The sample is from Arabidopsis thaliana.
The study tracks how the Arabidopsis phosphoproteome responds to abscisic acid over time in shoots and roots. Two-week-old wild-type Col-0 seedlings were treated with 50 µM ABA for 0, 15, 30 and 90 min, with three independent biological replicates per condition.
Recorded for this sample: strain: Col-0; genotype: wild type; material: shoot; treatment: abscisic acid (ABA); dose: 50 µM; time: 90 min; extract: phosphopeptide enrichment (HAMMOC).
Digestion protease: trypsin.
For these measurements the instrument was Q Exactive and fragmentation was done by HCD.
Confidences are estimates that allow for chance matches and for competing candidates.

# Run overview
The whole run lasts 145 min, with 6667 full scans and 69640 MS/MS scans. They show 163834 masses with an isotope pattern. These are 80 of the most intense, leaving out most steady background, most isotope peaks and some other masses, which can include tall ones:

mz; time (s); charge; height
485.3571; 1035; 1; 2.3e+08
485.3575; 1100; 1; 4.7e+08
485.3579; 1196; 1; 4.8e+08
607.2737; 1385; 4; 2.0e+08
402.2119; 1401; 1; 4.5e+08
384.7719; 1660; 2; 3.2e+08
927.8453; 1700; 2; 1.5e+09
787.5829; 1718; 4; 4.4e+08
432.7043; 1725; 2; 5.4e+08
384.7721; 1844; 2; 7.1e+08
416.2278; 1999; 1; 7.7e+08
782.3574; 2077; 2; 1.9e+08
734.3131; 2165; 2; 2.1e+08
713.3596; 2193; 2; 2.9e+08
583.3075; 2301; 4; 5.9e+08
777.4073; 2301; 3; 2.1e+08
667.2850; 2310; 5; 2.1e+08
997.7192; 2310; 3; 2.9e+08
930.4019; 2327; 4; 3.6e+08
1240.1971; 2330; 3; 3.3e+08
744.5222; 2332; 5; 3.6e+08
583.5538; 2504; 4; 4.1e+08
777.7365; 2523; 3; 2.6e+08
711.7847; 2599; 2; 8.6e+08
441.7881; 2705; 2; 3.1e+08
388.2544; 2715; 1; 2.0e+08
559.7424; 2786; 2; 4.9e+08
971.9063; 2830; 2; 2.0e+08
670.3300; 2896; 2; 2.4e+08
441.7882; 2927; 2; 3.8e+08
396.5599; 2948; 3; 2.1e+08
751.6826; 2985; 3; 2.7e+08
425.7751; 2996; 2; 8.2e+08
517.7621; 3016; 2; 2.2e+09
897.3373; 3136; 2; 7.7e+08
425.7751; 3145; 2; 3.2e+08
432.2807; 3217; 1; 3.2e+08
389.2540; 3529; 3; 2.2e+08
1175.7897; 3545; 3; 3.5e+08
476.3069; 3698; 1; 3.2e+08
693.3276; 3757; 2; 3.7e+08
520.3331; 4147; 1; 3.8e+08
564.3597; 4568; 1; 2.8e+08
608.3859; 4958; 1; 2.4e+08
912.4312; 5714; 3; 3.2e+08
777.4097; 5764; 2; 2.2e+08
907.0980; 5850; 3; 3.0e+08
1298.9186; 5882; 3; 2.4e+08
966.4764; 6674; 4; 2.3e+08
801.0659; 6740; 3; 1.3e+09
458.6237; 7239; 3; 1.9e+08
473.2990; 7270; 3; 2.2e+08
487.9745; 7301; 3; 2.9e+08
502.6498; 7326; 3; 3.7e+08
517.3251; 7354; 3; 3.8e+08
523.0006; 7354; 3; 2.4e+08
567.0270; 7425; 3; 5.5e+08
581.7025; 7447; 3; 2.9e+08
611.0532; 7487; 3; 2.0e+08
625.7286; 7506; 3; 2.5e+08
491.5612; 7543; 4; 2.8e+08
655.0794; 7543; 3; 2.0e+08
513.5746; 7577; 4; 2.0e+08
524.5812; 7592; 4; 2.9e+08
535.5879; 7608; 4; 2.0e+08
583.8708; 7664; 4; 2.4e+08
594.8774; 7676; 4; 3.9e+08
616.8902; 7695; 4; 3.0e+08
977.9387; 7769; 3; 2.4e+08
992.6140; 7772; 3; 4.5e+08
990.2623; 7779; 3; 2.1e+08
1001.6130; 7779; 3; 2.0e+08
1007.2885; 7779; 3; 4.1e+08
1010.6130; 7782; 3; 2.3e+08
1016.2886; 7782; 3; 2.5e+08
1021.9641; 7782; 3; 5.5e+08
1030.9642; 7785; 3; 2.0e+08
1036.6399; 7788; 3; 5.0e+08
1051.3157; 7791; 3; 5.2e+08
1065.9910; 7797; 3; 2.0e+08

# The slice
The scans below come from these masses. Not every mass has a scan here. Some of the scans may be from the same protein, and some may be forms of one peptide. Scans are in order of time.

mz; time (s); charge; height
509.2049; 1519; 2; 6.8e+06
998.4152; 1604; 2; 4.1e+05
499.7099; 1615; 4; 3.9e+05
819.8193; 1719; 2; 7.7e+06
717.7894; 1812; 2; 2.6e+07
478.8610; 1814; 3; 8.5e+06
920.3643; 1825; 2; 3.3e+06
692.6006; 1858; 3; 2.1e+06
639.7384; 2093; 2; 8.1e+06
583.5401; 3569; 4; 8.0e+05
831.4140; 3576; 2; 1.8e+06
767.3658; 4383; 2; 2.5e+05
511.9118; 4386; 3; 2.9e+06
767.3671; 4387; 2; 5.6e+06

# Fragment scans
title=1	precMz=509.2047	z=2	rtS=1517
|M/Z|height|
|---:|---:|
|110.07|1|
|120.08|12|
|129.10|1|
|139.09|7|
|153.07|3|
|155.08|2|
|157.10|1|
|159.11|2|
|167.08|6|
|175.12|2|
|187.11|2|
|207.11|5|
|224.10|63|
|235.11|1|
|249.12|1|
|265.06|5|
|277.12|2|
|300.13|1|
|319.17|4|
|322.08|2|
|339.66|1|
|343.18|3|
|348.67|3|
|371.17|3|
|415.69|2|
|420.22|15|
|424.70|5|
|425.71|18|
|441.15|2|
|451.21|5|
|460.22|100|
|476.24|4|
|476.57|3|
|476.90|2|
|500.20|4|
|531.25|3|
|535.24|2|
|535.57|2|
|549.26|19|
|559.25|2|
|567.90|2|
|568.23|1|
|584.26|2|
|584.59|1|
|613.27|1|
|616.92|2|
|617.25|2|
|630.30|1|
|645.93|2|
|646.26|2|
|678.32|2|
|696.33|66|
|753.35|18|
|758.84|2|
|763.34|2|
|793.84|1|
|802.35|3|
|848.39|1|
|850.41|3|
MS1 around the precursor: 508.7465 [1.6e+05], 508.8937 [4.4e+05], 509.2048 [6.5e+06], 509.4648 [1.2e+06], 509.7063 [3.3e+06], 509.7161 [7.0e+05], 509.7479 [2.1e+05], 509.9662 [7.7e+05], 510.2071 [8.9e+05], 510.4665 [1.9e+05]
Best match: S[Phospho]PGFETGSR
Probability correct: 99%
Source protein: NIG (AXX17_At4g15140, A0A178V2M7)
Peak labels:
y1 +R	175.12
y3 +GS	319.17
y4 +T	420.22
y5 +E	549.26
y6 +F	696.33
y6^2+	348.67
y7 +G	753.35
y8 +P	850.41
y8^2+	425.71
b2 +S[Phospho]P	265.06
b3 +G	322.08
y5-18	531.25
y6-18	678.32
y6-18^2+	339.66
b2-98	167.08
b3-98	224.10
b4-98	371.17
prec-98^2+	460.22
prec-18^2+	500.20
int PG	155.08
int FE-28	249.12
int FE	277.12
imm. F	120.08

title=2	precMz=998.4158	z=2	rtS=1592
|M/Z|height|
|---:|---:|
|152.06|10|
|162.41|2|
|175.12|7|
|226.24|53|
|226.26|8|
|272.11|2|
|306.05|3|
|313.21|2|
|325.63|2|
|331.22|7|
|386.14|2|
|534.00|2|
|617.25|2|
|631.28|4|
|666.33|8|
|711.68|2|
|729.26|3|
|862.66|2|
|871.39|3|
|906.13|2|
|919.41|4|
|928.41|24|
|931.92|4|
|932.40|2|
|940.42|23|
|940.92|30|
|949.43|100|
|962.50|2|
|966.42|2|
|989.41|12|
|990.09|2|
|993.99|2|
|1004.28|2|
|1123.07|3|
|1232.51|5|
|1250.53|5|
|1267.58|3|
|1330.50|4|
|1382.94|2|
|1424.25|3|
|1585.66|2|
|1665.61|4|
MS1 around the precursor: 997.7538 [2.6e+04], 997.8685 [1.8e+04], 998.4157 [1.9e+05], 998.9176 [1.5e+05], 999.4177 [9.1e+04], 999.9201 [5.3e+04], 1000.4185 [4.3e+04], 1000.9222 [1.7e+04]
Best match: S[Phospho]SSGSRSPPYEDGYDRR
Probability correct: 30%
Alternatives: SSSGSRS[Phospho]PPYEDGYDRR (25%); SS[Phospho]SGSRSPPYEDGYDRR (25%); SSSGS[Phospho]RSPPYEDGYDRR (5%)
Source protein: NIG (AXX17_At4g15140, A0A178V2M7)
Peak labels for the first candidate:
y1 +R	175.12
y2 +R	331.22
y5 +GYD	666.33
y10	1267.58
y15^2+	871.39
b7	729.26
b12	1330.50
b15 +GYD	1665.61
y2-18	313.21
y10-17	1250.53
b7-98	631.28
b12-98	1232.51
prec-98^2+	949.43
prec-18^2+	989.41

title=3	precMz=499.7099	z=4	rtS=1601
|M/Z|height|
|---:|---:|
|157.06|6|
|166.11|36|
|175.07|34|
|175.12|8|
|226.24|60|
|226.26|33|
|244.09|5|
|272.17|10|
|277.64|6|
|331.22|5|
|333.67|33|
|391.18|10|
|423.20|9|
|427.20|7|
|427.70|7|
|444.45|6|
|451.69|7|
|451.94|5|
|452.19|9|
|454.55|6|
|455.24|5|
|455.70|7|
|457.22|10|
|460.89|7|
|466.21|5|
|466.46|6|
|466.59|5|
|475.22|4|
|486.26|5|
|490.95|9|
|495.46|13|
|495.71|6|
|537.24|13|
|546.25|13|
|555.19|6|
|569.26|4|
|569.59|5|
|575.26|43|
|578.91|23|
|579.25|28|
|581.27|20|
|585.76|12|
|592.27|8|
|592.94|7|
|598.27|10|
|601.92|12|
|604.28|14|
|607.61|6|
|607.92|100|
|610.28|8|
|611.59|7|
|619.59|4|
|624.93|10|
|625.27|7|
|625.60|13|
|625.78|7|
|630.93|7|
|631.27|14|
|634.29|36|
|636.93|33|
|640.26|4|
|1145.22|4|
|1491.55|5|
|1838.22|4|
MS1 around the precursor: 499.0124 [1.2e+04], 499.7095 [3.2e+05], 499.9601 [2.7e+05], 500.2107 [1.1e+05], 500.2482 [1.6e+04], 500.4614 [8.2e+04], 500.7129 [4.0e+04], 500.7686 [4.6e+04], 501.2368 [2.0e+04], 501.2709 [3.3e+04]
Best match: SSSGSRS[Phospho]PPYEDGYDRR
Probability correct: 70%
Alternatives: SSSGS[Phospho]RSPPYEDGYDRR (15%); SSS[Phospho]GSRSPPYEDGYDRR (10%)
Source protein: NIG (AXX17_At4g15140, A0A178V2M7)
Peak labels for the first candidate:
y1 +R	175.12
y2 +R	331.22
y2^2+	166.11
y5^2+ +GYD	333.67
y6^2+ +D	391.18
y7^2+ +E	455.70
y8^2+ +Y	537.24
y9^2+ +P	585.76
y10^2+ +P	634.29
y10^3+	423.20
y14^3+	578.91
y15^3+ +S	607.92
y16^3+ +S	636.93
b2 +SS	175.07
b2-18	157.06
b3-18	244.09
prec-98^4+	475.22
prec-17^4+	495.46
prec-17^4+ isotope	495.71
y14^3+ isotope	579.25

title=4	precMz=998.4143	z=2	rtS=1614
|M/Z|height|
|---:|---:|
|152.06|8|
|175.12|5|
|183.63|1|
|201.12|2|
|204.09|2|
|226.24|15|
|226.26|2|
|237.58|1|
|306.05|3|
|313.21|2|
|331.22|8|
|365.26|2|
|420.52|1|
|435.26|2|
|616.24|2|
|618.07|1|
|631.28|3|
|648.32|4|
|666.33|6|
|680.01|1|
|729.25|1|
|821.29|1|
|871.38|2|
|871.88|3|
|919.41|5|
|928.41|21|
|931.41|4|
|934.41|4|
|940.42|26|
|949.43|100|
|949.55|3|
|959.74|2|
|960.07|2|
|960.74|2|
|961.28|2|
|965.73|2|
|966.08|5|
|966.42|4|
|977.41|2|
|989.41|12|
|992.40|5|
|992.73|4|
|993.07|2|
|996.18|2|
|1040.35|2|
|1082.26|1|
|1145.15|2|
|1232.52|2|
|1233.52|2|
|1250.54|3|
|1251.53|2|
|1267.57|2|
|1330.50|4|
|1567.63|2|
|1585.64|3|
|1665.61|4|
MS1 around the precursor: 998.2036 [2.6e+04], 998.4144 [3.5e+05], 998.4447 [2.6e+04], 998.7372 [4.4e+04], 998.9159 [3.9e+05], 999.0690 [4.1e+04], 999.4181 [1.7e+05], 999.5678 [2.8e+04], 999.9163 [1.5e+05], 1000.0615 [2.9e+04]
Best match: SSSGSRS[Phospho]PPYEDGYDRR
Probability correct: 45%
Alternatives: S[Phospho]SSGSRSPPYEDGYDRR (15%); SSSGS[Phospho]RSPPYEDGYDRR (15%); SS[Phospho]SGSRSPPYEDGYDRR (10%)
Source protein: NIG (AXX17_At4g15140, A0A178V2M7), if the peptide is right
Peak labels for the first candidate:
y1 +R	175.12
y2 +R	331.22
y5 +GYD	666.33
y10	1267.57
b7	729.25
b12	1330.50
b15 +GYD	1665.61
y2-18	313.21
y5-18	648.32
y10-17	1250.54
b7-98	631.28
b12-98	1232.52
b15-98	1567.63
prec-98^2+	949.43
prec-18^2+	989.41
b12-98 isotope	1233.52

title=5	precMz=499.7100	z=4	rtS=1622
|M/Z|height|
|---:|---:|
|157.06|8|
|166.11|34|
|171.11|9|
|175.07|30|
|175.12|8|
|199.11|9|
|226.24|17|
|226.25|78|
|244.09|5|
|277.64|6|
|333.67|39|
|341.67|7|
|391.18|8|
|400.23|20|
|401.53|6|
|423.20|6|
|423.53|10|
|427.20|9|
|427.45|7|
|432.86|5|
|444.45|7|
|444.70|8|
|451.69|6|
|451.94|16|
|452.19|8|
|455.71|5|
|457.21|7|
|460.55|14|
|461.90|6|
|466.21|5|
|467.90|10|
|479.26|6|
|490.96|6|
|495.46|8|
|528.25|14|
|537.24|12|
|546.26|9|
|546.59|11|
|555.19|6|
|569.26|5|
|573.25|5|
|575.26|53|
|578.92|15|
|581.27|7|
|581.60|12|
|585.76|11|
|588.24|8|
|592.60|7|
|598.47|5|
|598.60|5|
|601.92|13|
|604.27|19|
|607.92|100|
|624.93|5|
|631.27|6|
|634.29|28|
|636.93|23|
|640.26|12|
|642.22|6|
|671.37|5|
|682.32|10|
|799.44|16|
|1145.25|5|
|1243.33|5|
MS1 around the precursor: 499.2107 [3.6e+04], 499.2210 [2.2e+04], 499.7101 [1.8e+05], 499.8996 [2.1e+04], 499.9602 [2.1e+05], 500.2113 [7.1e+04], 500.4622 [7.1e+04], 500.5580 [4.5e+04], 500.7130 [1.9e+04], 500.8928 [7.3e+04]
Best match: SSSGSRS[Phospho]PPYEDGYDRR
Probability correct: 55%
Alternatives: SSS[Phospho]GSRSPPYEDGYDRR (20%); SSSGS[Phospho]RSPPYEDGYDRR (20%)
Source protein: NIG (AXX17_At4g15140, A0A178V2M7)
Peak labels for the first candidate:
y1 +R	175.12
y2^2+ +R	166.11
y5^2+ +GYD	333.67
y6^2+ +D	391.18
y7^2+ +E	455.71
y8^2+ +Y	537.24
y9^2+ +P	585.76
y10^2+ +P	634.29
y10^3+	423.20
y14^3+	578.92
y15^3+ +S	607.92
y16^3+ +S	636.93
b2 +SS	175.07
b2-18	157.06
b3-18	244.09
prec-17^4+	495.46

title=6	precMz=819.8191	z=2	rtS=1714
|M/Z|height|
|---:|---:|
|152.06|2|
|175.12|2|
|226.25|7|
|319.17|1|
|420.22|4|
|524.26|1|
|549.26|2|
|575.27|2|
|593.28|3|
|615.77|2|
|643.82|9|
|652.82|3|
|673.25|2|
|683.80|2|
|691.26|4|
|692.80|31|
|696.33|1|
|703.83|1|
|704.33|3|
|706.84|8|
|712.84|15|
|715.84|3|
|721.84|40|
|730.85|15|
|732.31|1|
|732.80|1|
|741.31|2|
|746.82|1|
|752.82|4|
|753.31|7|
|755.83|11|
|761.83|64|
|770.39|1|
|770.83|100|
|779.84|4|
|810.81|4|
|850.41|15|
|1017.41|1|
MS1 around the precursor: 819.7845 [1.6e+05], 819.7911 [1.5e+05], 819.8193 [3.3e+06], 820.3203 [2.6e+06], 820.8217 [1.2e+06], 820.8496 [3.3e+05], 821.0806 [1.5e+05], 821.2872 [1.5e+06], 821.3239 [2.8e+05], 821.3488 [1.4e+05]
Against scan 1, this peptide measures about 621.23 Da heavier. The peaks in common include that scan's y1, y3, y4, y5, y6 and y8.
Best match: SS[Phospho]PGGRS[Phospho]PGFETGSR
Probability correct: 90%
Alternatives: S[Phospho]SPGGRS[Phospho]PGFETGSR (5%)
Source protein: NIG (AXX17_At4g15140, A0A178V2M7)
Peak labels for the first candidate:
y1 +R	175.12
y3 +GS	319.17
y4 +T	420.22
y5 +E	549.26
y6 +F	696.33
y8 +PG	850.41
y9 +S[Phospho]	1017.41
y11^2+ +GR	615.77
y13^2+ +PG	692.80
y13-98^2+	643.82
y13-18^2+	683.80
b6-98	524.26
b7-98	691.26
prec-98^2+	770.83
prec-18^2+	810.81

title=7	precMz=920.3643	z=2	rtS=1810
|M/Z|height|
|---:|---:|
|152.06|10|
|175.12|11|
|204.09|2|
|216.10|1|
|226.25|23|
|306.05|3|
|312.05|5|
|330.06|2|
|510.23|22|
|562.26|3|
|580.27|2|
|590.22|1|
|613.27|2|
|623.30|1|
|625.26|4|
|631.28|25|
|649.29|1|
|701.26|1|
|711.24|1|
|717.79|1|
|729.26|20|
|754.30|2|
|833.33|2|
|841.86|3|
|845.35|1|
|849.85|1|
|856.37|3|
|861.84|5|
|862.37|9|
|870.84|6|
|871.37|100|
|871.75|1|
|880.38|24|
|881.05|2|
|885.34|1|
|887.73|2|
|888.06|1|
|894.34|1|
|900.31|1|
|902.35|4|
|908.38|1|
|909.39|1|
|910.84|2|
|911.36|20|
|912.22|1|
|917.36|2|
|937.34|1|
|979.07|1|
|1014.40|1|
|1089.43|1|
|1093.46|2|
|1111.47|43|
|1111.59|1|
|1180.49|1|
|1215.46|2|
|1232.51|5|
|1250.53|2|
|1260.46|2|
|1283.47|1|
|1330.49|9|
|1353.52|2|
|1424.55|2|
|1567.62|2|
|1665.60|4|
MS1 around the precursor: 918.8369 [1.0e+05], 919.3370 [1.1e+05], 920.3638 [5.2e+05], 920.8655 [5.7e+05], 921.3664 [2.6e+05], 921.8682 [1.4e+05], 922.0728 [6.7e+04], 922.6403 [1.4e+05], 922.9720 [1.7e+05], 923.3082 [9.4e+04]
Best match: SSSGSRS[Phospho]PPYEDGYDR
Probability correct: 99%
Source protein: NIG (AXX17_At4g15140, A0A178V2M7)
Peak labels:
y1 +R	175.12
y4 +GYD	510.23
y5 +D	625.26
y6 +E	754.30
y7 +Y	917.36
y9 +PP	1111.47
y11^2+ +RS[Phospho]	717.79
y14^2+ +SGS	833.33
b6	562.26
b7 +S[Phospho]	729.26
b11	1215.46
b12 +D	1330.49
b15 +GYD	1665.60
y9-18	1093.46
y10-98	1180.49
y10-18	1260.46
b7-98	631.28
b7-18	711.24
b12-98	1232.51
b15-98	1567.62
a7	701.26
prec-98^2+	871.37
prec-18^2+	911.36

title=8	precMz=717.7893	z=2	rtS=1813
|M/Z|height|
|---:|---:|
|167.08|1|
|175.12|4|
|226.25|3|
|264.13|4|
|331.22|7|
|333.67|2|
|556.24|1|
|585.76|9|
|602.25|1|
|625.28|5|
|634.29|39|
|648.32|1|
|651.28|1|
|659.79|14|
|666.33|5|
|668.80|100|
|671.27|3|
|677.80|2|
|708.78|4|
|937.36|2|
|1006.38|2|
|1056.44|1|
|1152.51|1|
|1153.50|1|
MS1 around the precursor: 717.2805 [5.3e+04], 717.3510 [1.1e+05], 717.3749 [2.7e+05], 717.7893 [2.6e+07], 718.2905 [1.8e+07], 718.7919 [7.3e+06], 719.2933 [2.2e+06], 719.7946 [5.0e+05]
Best match: S[Phospho]PPYEDGYDRR
Probability correct: 99%
Source protein: NIG (AXX17_At4g15140, A0A178V2M7)
Peak labels:
y1 +R	175.12
y2 +R	331.22
y5 +GYD	666.33
y5^2+	333.67
y9^2+	585.76
y10^2+ +P	634.29
y5-18	648.32
y8-17	1056.44
y9-18	1152.51
y9-17	1153.50
y10-18^2+	625.28
b2-98	167.08
b3-98	264.13
b5-98	556.24
b6-98	671.27
b9-98	1006.38
prec-98^2+	668.80
prec-18^2+	708.78
int PPYED	602.25

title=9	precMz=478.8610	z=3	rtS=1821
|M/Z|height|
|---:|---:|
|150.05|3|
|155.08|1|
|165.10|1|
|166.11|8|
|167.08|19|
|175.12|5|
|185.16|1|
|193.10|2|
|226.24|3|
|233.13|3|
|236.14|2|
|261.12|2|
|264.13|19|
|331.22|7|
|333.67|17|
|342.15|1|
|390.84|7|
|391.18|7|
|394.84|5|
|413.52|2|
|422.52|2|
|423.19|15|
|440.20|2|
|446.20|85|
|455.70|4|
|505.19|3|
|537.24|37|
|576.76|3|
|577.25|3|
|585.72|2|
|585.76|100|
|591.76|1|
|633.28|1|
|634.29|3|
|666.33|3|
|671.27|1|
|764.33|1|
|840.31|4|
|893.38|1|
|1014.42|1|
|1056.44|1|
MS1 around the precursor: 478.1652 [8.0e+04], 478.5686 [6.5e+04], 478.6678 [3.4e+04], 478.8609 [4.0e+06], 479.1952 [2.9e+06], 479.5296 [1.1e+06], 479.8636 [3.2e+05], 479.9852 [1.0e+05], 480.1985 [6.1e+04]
Same neutral mass as scan 8, in a different charge state and at about the same time. Shared peaks include that scan's y1, y2, y5, y5^2+, y9^2+ and y10^2+.
Best match: S[Phospho]PPYEDGYDRR
Probability correct: 99%
Source protein: NIG (AXX17_At4g15140, A0A178V2M7)
Peak labels:
y1 +R	175.12
y2 +R	331.22
y2^2+	166.11
y5 +GYD	666.33
y5^2+	333.67
y6^2+ +D	391.18
y7^2+ +E	455.70
y8^2+ +Y	537.24
y9^2+ +P	585.76
y9^3+	390.84
y10^2+ +P	634.29
y10^3+	423.19
y6-17	764.33
y7-17	893.38
y8-17	1056.44
y9-18^2+	576.76
y9-17^2+	577.25
b2-98	167.08
b3-98	264.13
b6-98	671.27
prec-98^3+	446.20
int PY-28	233.13
int PY	261.12
int PYED	505.19

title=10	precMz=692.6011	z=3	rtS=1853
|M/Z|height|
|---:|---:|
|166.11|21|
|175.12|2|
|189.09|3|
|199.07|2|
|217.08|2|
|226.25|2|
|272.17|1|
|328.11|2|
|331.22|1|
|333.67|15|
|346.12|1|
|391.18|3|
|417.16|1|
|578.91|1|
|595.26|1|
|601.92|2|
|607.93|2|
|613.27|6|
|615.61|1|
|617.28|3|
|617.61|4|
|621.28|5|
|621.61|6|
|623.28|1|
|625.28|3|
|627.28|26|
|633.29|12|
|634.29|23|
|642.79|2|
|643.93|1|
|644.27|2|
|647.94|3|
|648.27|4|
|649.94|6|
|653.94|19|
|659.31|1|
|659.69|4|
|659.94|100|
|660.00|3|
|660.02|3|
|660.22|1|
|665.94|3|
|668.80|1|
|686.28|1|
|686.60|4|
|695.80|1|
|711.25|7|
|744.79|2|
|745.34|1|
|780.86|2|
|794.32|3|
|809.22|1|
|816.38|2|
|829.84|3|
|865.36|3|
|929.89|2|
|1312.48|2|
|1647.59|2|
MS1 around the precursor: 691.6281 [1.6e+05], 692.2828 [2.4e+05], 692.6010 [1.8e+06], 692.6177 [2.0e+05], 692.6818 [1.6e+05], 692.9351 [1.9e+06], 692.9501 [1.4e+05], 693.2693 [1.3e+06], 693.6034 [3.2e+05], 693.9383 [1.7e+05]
Best match: S[Phospho]SSGSRS[Phospho]PPYEDGYDRR
Probability correct: 35%
Alternatives: SS[Phospho]SGSRS[Phospho]PPYEDGYDRR (25%); SSS[Phospho]GSRS[Phospho]PPYEDGYDRR (15%); SSSGS[Phospho]RS[Phospho]PPYEDGYDRR (10%)
Source protein: NIG (AXX17_At4g15140, A0A178V2M7)
Peak labels for the first candidate:
y1 +R	175.12
y2 +R	331.22
y2^2+	166.11
y5^2+ +GYD	333.67
y6^2+ +D	391.18
y10^2+	634.29
y14^3+	578.91
b7	809.22
y10-18^2+	625.28
y11-98^2+	668.80
b7-98	711.25
b12-98	1312.48
b15-98	1647.59
prec-98^3+	659.94
prec-18^3+	686.60

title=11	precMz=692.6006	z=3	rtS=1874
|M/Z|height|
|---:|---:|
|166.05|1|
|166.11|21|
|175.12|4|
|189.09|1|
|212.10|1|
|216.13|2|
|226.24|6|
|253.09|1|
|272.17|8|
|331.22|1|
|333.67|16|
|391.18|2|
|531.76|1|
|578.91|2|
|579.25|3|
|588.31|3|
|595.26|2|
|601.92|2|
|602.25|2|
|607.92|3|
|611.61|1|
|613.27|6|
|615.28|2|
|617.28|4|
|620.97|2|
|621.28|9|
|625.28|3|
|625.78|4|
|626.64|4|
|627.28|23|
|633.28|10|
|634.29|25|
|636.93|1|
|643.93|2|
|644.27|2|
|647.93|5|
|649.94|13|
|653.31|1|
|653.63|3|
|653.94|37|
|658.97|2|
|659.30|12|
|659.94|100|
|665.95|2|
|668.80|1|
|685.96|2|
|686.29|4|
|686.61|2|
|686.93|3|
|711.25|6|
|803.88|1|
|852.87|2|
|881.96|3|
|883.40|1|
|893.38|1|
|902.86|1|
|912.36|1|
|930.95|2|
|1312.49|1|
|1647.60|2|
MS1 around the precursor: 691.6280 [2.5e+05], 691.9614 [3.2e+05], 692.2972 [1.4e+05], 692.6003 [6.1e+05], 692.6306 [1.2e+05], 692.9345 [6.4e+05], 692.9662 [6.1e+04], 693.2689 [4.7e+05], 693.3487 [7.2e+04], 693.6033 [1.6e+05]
Best match: S[Phospho]SSGSRS[Phospho]PPYEDGYDRR
Probability correct: 40%
Alternatives: SS[Phospho]SGSRS[Phospho]PPYEDGYDRR (25%); SSS[Phospho]GSRS[Phospho]PPYEDGYDRR (15%); SSSGS[Phospho]RS[Phospho]PPYEDGYDRR (10%)
Source protein: NIG (AXX17_At4g15140, A0A178V2M7)
Peak labels for the first candidate:
y1 +R	175.12
y2 +R	331.22
y2^2+	166.11
y5^2+ +GYD	333.67
y6^2+ +D	391.18
y10^2+	634.29
y14^3+	578.91
y15^3+ +S	607.92
y16^3+ +S	636.93
y7-17	893.38
y10-18^2+	625.28
y11-98^2+	668.80
b7-98	711.25
b12-98	1312.49
b15-98	1647.60
prec-98^3+	659.94
prec-17^3+	686.93
y14^3+ isotope	579.25
y10-18^2+ isotope	625.78

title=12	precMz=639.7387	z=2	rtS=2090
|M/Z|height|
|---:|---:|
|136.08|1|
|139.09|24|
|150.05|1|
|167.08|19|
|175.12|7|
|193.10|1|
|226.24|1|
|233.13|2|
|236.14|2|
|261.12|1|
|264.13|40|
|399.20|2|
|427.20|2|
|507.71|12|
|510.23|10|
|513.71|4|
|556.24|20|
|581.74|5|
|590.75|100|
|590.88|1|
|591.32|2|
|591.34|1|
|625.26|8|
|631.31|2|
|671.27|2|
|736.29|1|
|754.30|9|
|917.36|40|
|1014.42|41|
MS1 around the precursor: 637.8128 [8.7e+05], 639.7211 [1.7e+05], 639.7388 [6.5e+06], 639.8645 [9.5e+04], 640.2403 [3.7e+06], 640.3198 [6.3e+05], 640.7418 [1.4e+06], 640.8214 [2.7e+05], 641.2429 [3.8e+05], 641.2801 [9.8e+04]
Compared with scan 9, the neutral mass is about 156.10 Da lighter. Recurring here: that scan's y1. Shifted by that mass, divided by the ion's charge: that scan's y5 to 510.23 (y4 here), y9^2+ to 507.71 (y8^2+ here), y10^2+ to 556.24 (y9^2+ here).
Best match: S[Phospho]PPYEDGYDR
Probability correct: 99%
Source protein: NIG (AXX17_At4g15140, A0A178V2M7)
Peak labels:
y1 +R	175.12
y4 +GYD	510.23
y5 +D	625.26
y6 +E	754.30
y7 +Y	917.36
y8 +P	1014.42
y8^2+	507.71
y9^2+ +P	556.24
y6-18	736.29
b2-98	167.08
b3-98	264.13
b4-98	427.20
b6-98	671.27
prec-98^2+	590.75
int PY-28	233.13
int PY	261.12
imm. Y	136.08

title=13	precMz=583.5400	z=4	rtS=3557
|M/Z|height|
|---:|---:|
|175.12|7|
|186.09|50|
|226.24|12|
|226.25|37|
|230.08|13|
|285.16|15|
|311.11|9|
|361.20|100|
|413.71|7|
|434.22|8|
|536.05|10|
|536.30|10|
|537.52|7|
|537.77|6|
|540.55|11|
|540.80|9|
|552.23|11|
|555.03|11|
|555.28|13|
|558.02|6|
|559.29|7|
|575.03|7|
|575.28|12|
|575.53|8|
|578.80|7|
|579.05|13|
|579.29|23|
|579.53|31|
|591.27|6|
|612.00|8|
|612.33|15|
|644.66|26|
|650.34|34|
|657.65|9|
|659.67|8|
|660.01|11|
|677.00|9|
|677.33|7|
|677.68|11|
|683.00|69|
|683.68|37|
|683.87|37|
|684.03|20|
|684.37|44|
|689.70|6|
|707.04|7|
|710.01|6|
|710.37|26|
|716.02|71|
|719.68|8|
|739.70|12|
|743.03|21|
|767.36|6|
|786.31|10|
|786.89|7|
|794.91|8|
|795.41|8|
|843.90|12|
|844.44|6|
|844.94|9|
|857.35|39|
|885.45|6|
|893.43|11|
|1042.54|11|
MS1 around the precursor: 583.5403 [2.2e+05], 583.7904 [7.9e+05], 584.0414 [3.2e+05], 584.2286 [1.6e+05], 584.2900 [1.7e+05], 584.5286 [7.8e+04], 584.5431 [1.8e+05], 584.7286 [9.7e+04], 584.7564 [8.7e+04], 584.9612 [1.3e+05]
Best match: NAVNN[Deamidated]RKS[Phospho]PARPEILNDWR
Probability correct: 35%
Alternatives: NAVN[Deamidated]NRKS[Phospho]PARPEILNDWR (20%)
Source protein: NIG (AXX17_At4g15140, A0A178V2M7), if the peptide is right
Peak labels for the first candidate:
y1 +R	175.12
y2 +W	361.20
y8	1042.54
y11^2+ +PAR	683.87
y12^2+ +S[Phospho]	767.36
y16^3+	683.00
y17^3+ +V	716.02
y18^3+ +A	739.70
y18^4+	555.03
b2 +NA	186.09
b3 +V	285.16
b17^3+	657.65
b18^3+ +W	719.68
b8-98^2+	434.22
prec-17^4+	579.29
y18^4+ isotope	555.28
prec-17^4+ isotope	579.53
y11^2+ isotope	684.37

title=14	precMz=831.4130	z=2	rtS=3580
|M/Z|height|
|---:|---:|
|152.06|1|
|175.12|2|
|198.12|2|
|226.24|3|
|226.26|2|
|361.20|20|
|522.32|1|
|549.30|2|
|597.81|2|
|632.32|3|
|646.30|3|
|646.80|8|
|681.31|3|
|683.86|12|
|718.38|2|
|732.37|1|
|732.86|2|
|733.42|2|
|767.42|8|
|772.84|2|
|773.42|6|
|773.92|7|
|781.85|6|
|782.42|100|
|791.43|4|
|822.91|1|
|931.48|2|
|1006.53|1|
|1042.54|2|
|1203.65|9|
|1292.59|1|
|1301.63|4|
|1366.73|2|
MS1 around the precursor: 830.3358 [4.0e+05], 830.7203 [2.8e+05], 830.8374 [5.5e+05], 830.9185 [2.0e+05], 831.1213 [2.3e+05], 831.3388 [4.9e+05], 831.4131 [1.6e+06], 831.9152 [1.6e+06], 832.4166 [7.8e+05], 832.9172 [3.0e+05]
Best match: KS[Phospho]PARPEILNDWR
Probability correct: 90%
Source protein: NIG (AXX17_At4g15140, A0A178V2M7)
Peak labels:
y1 +R	175.12
y2 +W	361.20
y8	1042.54
y11 +PAR	1366.73
y11^2+	683.86
b11	1301.63
y12-98^2+	718.38
b2-98	198.12
b5-98	522.32
b11-98	1203.65
prec-98^2+	782.42

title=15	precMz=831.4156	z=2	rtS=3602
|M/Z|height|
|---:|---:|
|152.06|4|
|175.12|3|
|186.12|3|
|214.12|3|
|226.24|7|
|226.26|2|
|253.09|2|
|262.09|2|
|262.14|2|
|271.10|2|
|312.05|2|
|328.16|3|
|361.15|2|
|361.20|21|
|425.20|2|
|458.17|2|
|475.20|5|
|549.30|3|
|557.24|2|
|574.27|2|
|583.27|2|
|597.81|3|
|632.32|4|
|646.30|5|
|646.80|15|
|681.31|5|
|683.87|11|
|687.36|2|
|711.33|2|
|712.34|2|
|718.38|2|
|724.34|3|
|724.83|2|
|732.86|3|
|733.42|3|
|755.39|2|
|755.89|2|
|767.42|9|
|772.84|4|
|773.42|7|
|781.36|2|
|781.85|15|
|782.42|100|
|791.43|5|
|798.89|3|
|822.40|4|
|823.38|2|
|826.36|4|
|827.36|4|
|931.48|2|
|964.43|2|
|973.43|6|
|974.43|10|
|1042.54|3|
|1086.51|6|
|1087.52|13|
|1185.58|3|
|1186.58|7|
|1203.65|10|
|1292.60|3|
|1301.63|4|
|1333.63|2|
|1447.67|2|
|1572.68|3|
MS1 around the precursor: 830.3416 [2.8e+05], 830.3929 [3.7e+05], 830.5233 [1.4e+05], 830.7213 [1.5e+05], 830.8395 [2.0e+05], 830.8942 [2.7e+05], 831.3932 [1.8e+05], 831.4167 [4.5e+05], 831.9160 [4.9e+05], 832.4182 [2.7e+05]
The same precursor as scan 14 and at about the same time. Recurring here: that scan's b11, y1, y2, y8 and y11^2+.
Best match: KS[Phospho]PARPEILNDWR
Probability correct: 98%
Source protein: NIG (AXX17_At4g15140, A0A178V2M7)
Peak labels:
y1 +R	175.12
y2 +W	361.20
y8	1042.54
y11^2+ +PAR	683.87
b11	1301.63
y12-98^2+	718.38
b11-98	1203.65
prec-98^2+	782.42

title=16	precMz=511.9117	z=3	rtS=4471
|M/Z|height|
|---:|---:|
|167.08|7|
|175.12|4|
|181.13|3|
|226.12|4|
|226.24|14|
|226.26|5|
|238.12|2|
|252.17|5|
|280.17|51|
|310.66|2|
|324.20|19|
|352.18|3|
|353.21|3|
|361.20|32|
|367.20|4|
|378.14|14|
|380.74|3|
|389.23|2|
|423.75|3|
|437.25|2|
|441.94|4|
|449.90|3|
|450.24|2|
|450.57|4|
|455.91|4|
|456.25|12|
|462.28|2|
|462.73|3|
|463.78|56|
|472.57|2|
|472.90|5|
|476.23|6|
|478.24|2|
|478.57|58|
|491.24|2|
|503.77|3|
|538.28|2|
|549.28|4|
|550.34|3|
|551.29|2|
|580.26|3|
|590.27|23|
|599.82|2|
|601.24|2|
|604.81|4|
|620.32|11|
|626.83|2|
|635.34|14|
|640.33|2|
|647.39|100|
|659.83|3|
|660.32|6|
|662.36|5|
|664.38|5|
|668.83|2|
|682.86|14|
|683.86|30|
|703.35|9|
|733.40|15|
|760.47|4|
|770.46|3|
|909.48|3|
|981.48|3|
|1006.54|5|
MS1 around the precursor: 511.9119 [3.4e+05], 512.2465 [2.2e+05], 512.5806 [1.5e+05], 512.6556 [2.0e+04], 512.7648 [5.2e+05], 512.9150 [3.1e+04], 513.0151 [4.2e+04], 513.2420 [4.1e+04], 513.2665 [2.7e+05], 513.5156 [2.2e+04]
Compared with scan 14, the neutral mass is about 128.10 Da lighter. The peaks in common include that scan's y1, y2 and y11^2+.
Best match: S[Phospho]PARPEILNDWR
Probability correct: 98%
Source protein: NIG (AXX17_At4g15140, A0A178V2M7)
Peak labels:
y1 +R	175.12
y2 +W	361.20
y3 +D	476.23
y4 +N	590.27
y5 +L	703.35
y5^2+	352.18
y9^2+	599.82
y10^2+ +A	635.34
y11^2+ +P	683.86
y11^3+	456.25
y10-17^2+	626.83
b2-98	167.08
b3-98	238.12
b6-98	620.32
b6-98^2+	310.66
b7-98	733.40
b7-98^2+	367.20
b8-98^2+	423.75
b10-98^2+	538.28
int PARPE	551.29
int PARPEI	664.38

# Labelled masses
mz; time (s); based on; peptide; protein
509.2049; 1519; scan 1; S[Phospho]PGFETGSR; NIG (A0A178V2M7)
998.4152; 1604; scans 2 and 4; SSSGSRS[Phospho]PPYEDGYDRR (only a guess); NIG (A0A178V2M7), if the peptide is right
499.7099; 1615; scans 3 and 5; SSSGSRS[Phospho]PPYEDGYDRR (site uncertain); NIG (A0A178V2M7)
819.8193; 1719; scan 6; SS[Phospho]PGGRS[Phospho]PGFETGSR (site uncertain); NIG (A0A178V2M7)
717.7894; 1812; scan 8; S[Phospho]PPYEDGYDRR; NIG (A0A178V2M7)
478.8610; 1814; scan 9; S[Phospho]PPYEDGYDRR; NIG (A0A178V2M7)
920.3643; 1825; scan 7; SSSGSRS[Phospho]PPYEDGYDR; NIG (A0A178V2M7)
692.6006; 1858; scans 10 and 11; S[Phospho]SSGSRS[Phospho]PPYEDGYDRR (site uncertain); NIG (A0A178V2M7)
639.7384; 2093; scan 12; S[Phospho]PPYEDGYDR; NIG (A0A178V2M7)
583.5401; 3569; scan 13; NAVNN[Deamidated]RKS[Phospho]PARPEILNDWR (only a guess); NIG (A0A178V2M7), if the peptide is right
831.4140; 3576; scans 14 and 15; KS[Phospho]PARPEILNDWR; NIG (A0A178V2M7)
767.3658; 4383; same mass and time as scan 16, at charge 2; S[Phospho]PARPEILNDWR; NIG (A0A178V2M7)
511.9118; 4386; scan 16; S[Phospho]PARPEILNDWR; NIG (A0A178V2M7)
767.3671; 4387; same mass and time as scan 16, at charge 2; S[Phospho]PARPEILNDWR; NIG (A0A178V2M7)

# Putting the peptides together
- Scans 1, 2, 3, 5, 6, 7, 8, 9, 10, 11, 12, 14, 15 and 16: 8 peptides of NIG (AXX17_At4g15140, A0A178V2M7). These scans cover residues 137-153, 158-172 and 179-191 of its 602 residues. Scans 4 and 13 may belong here too.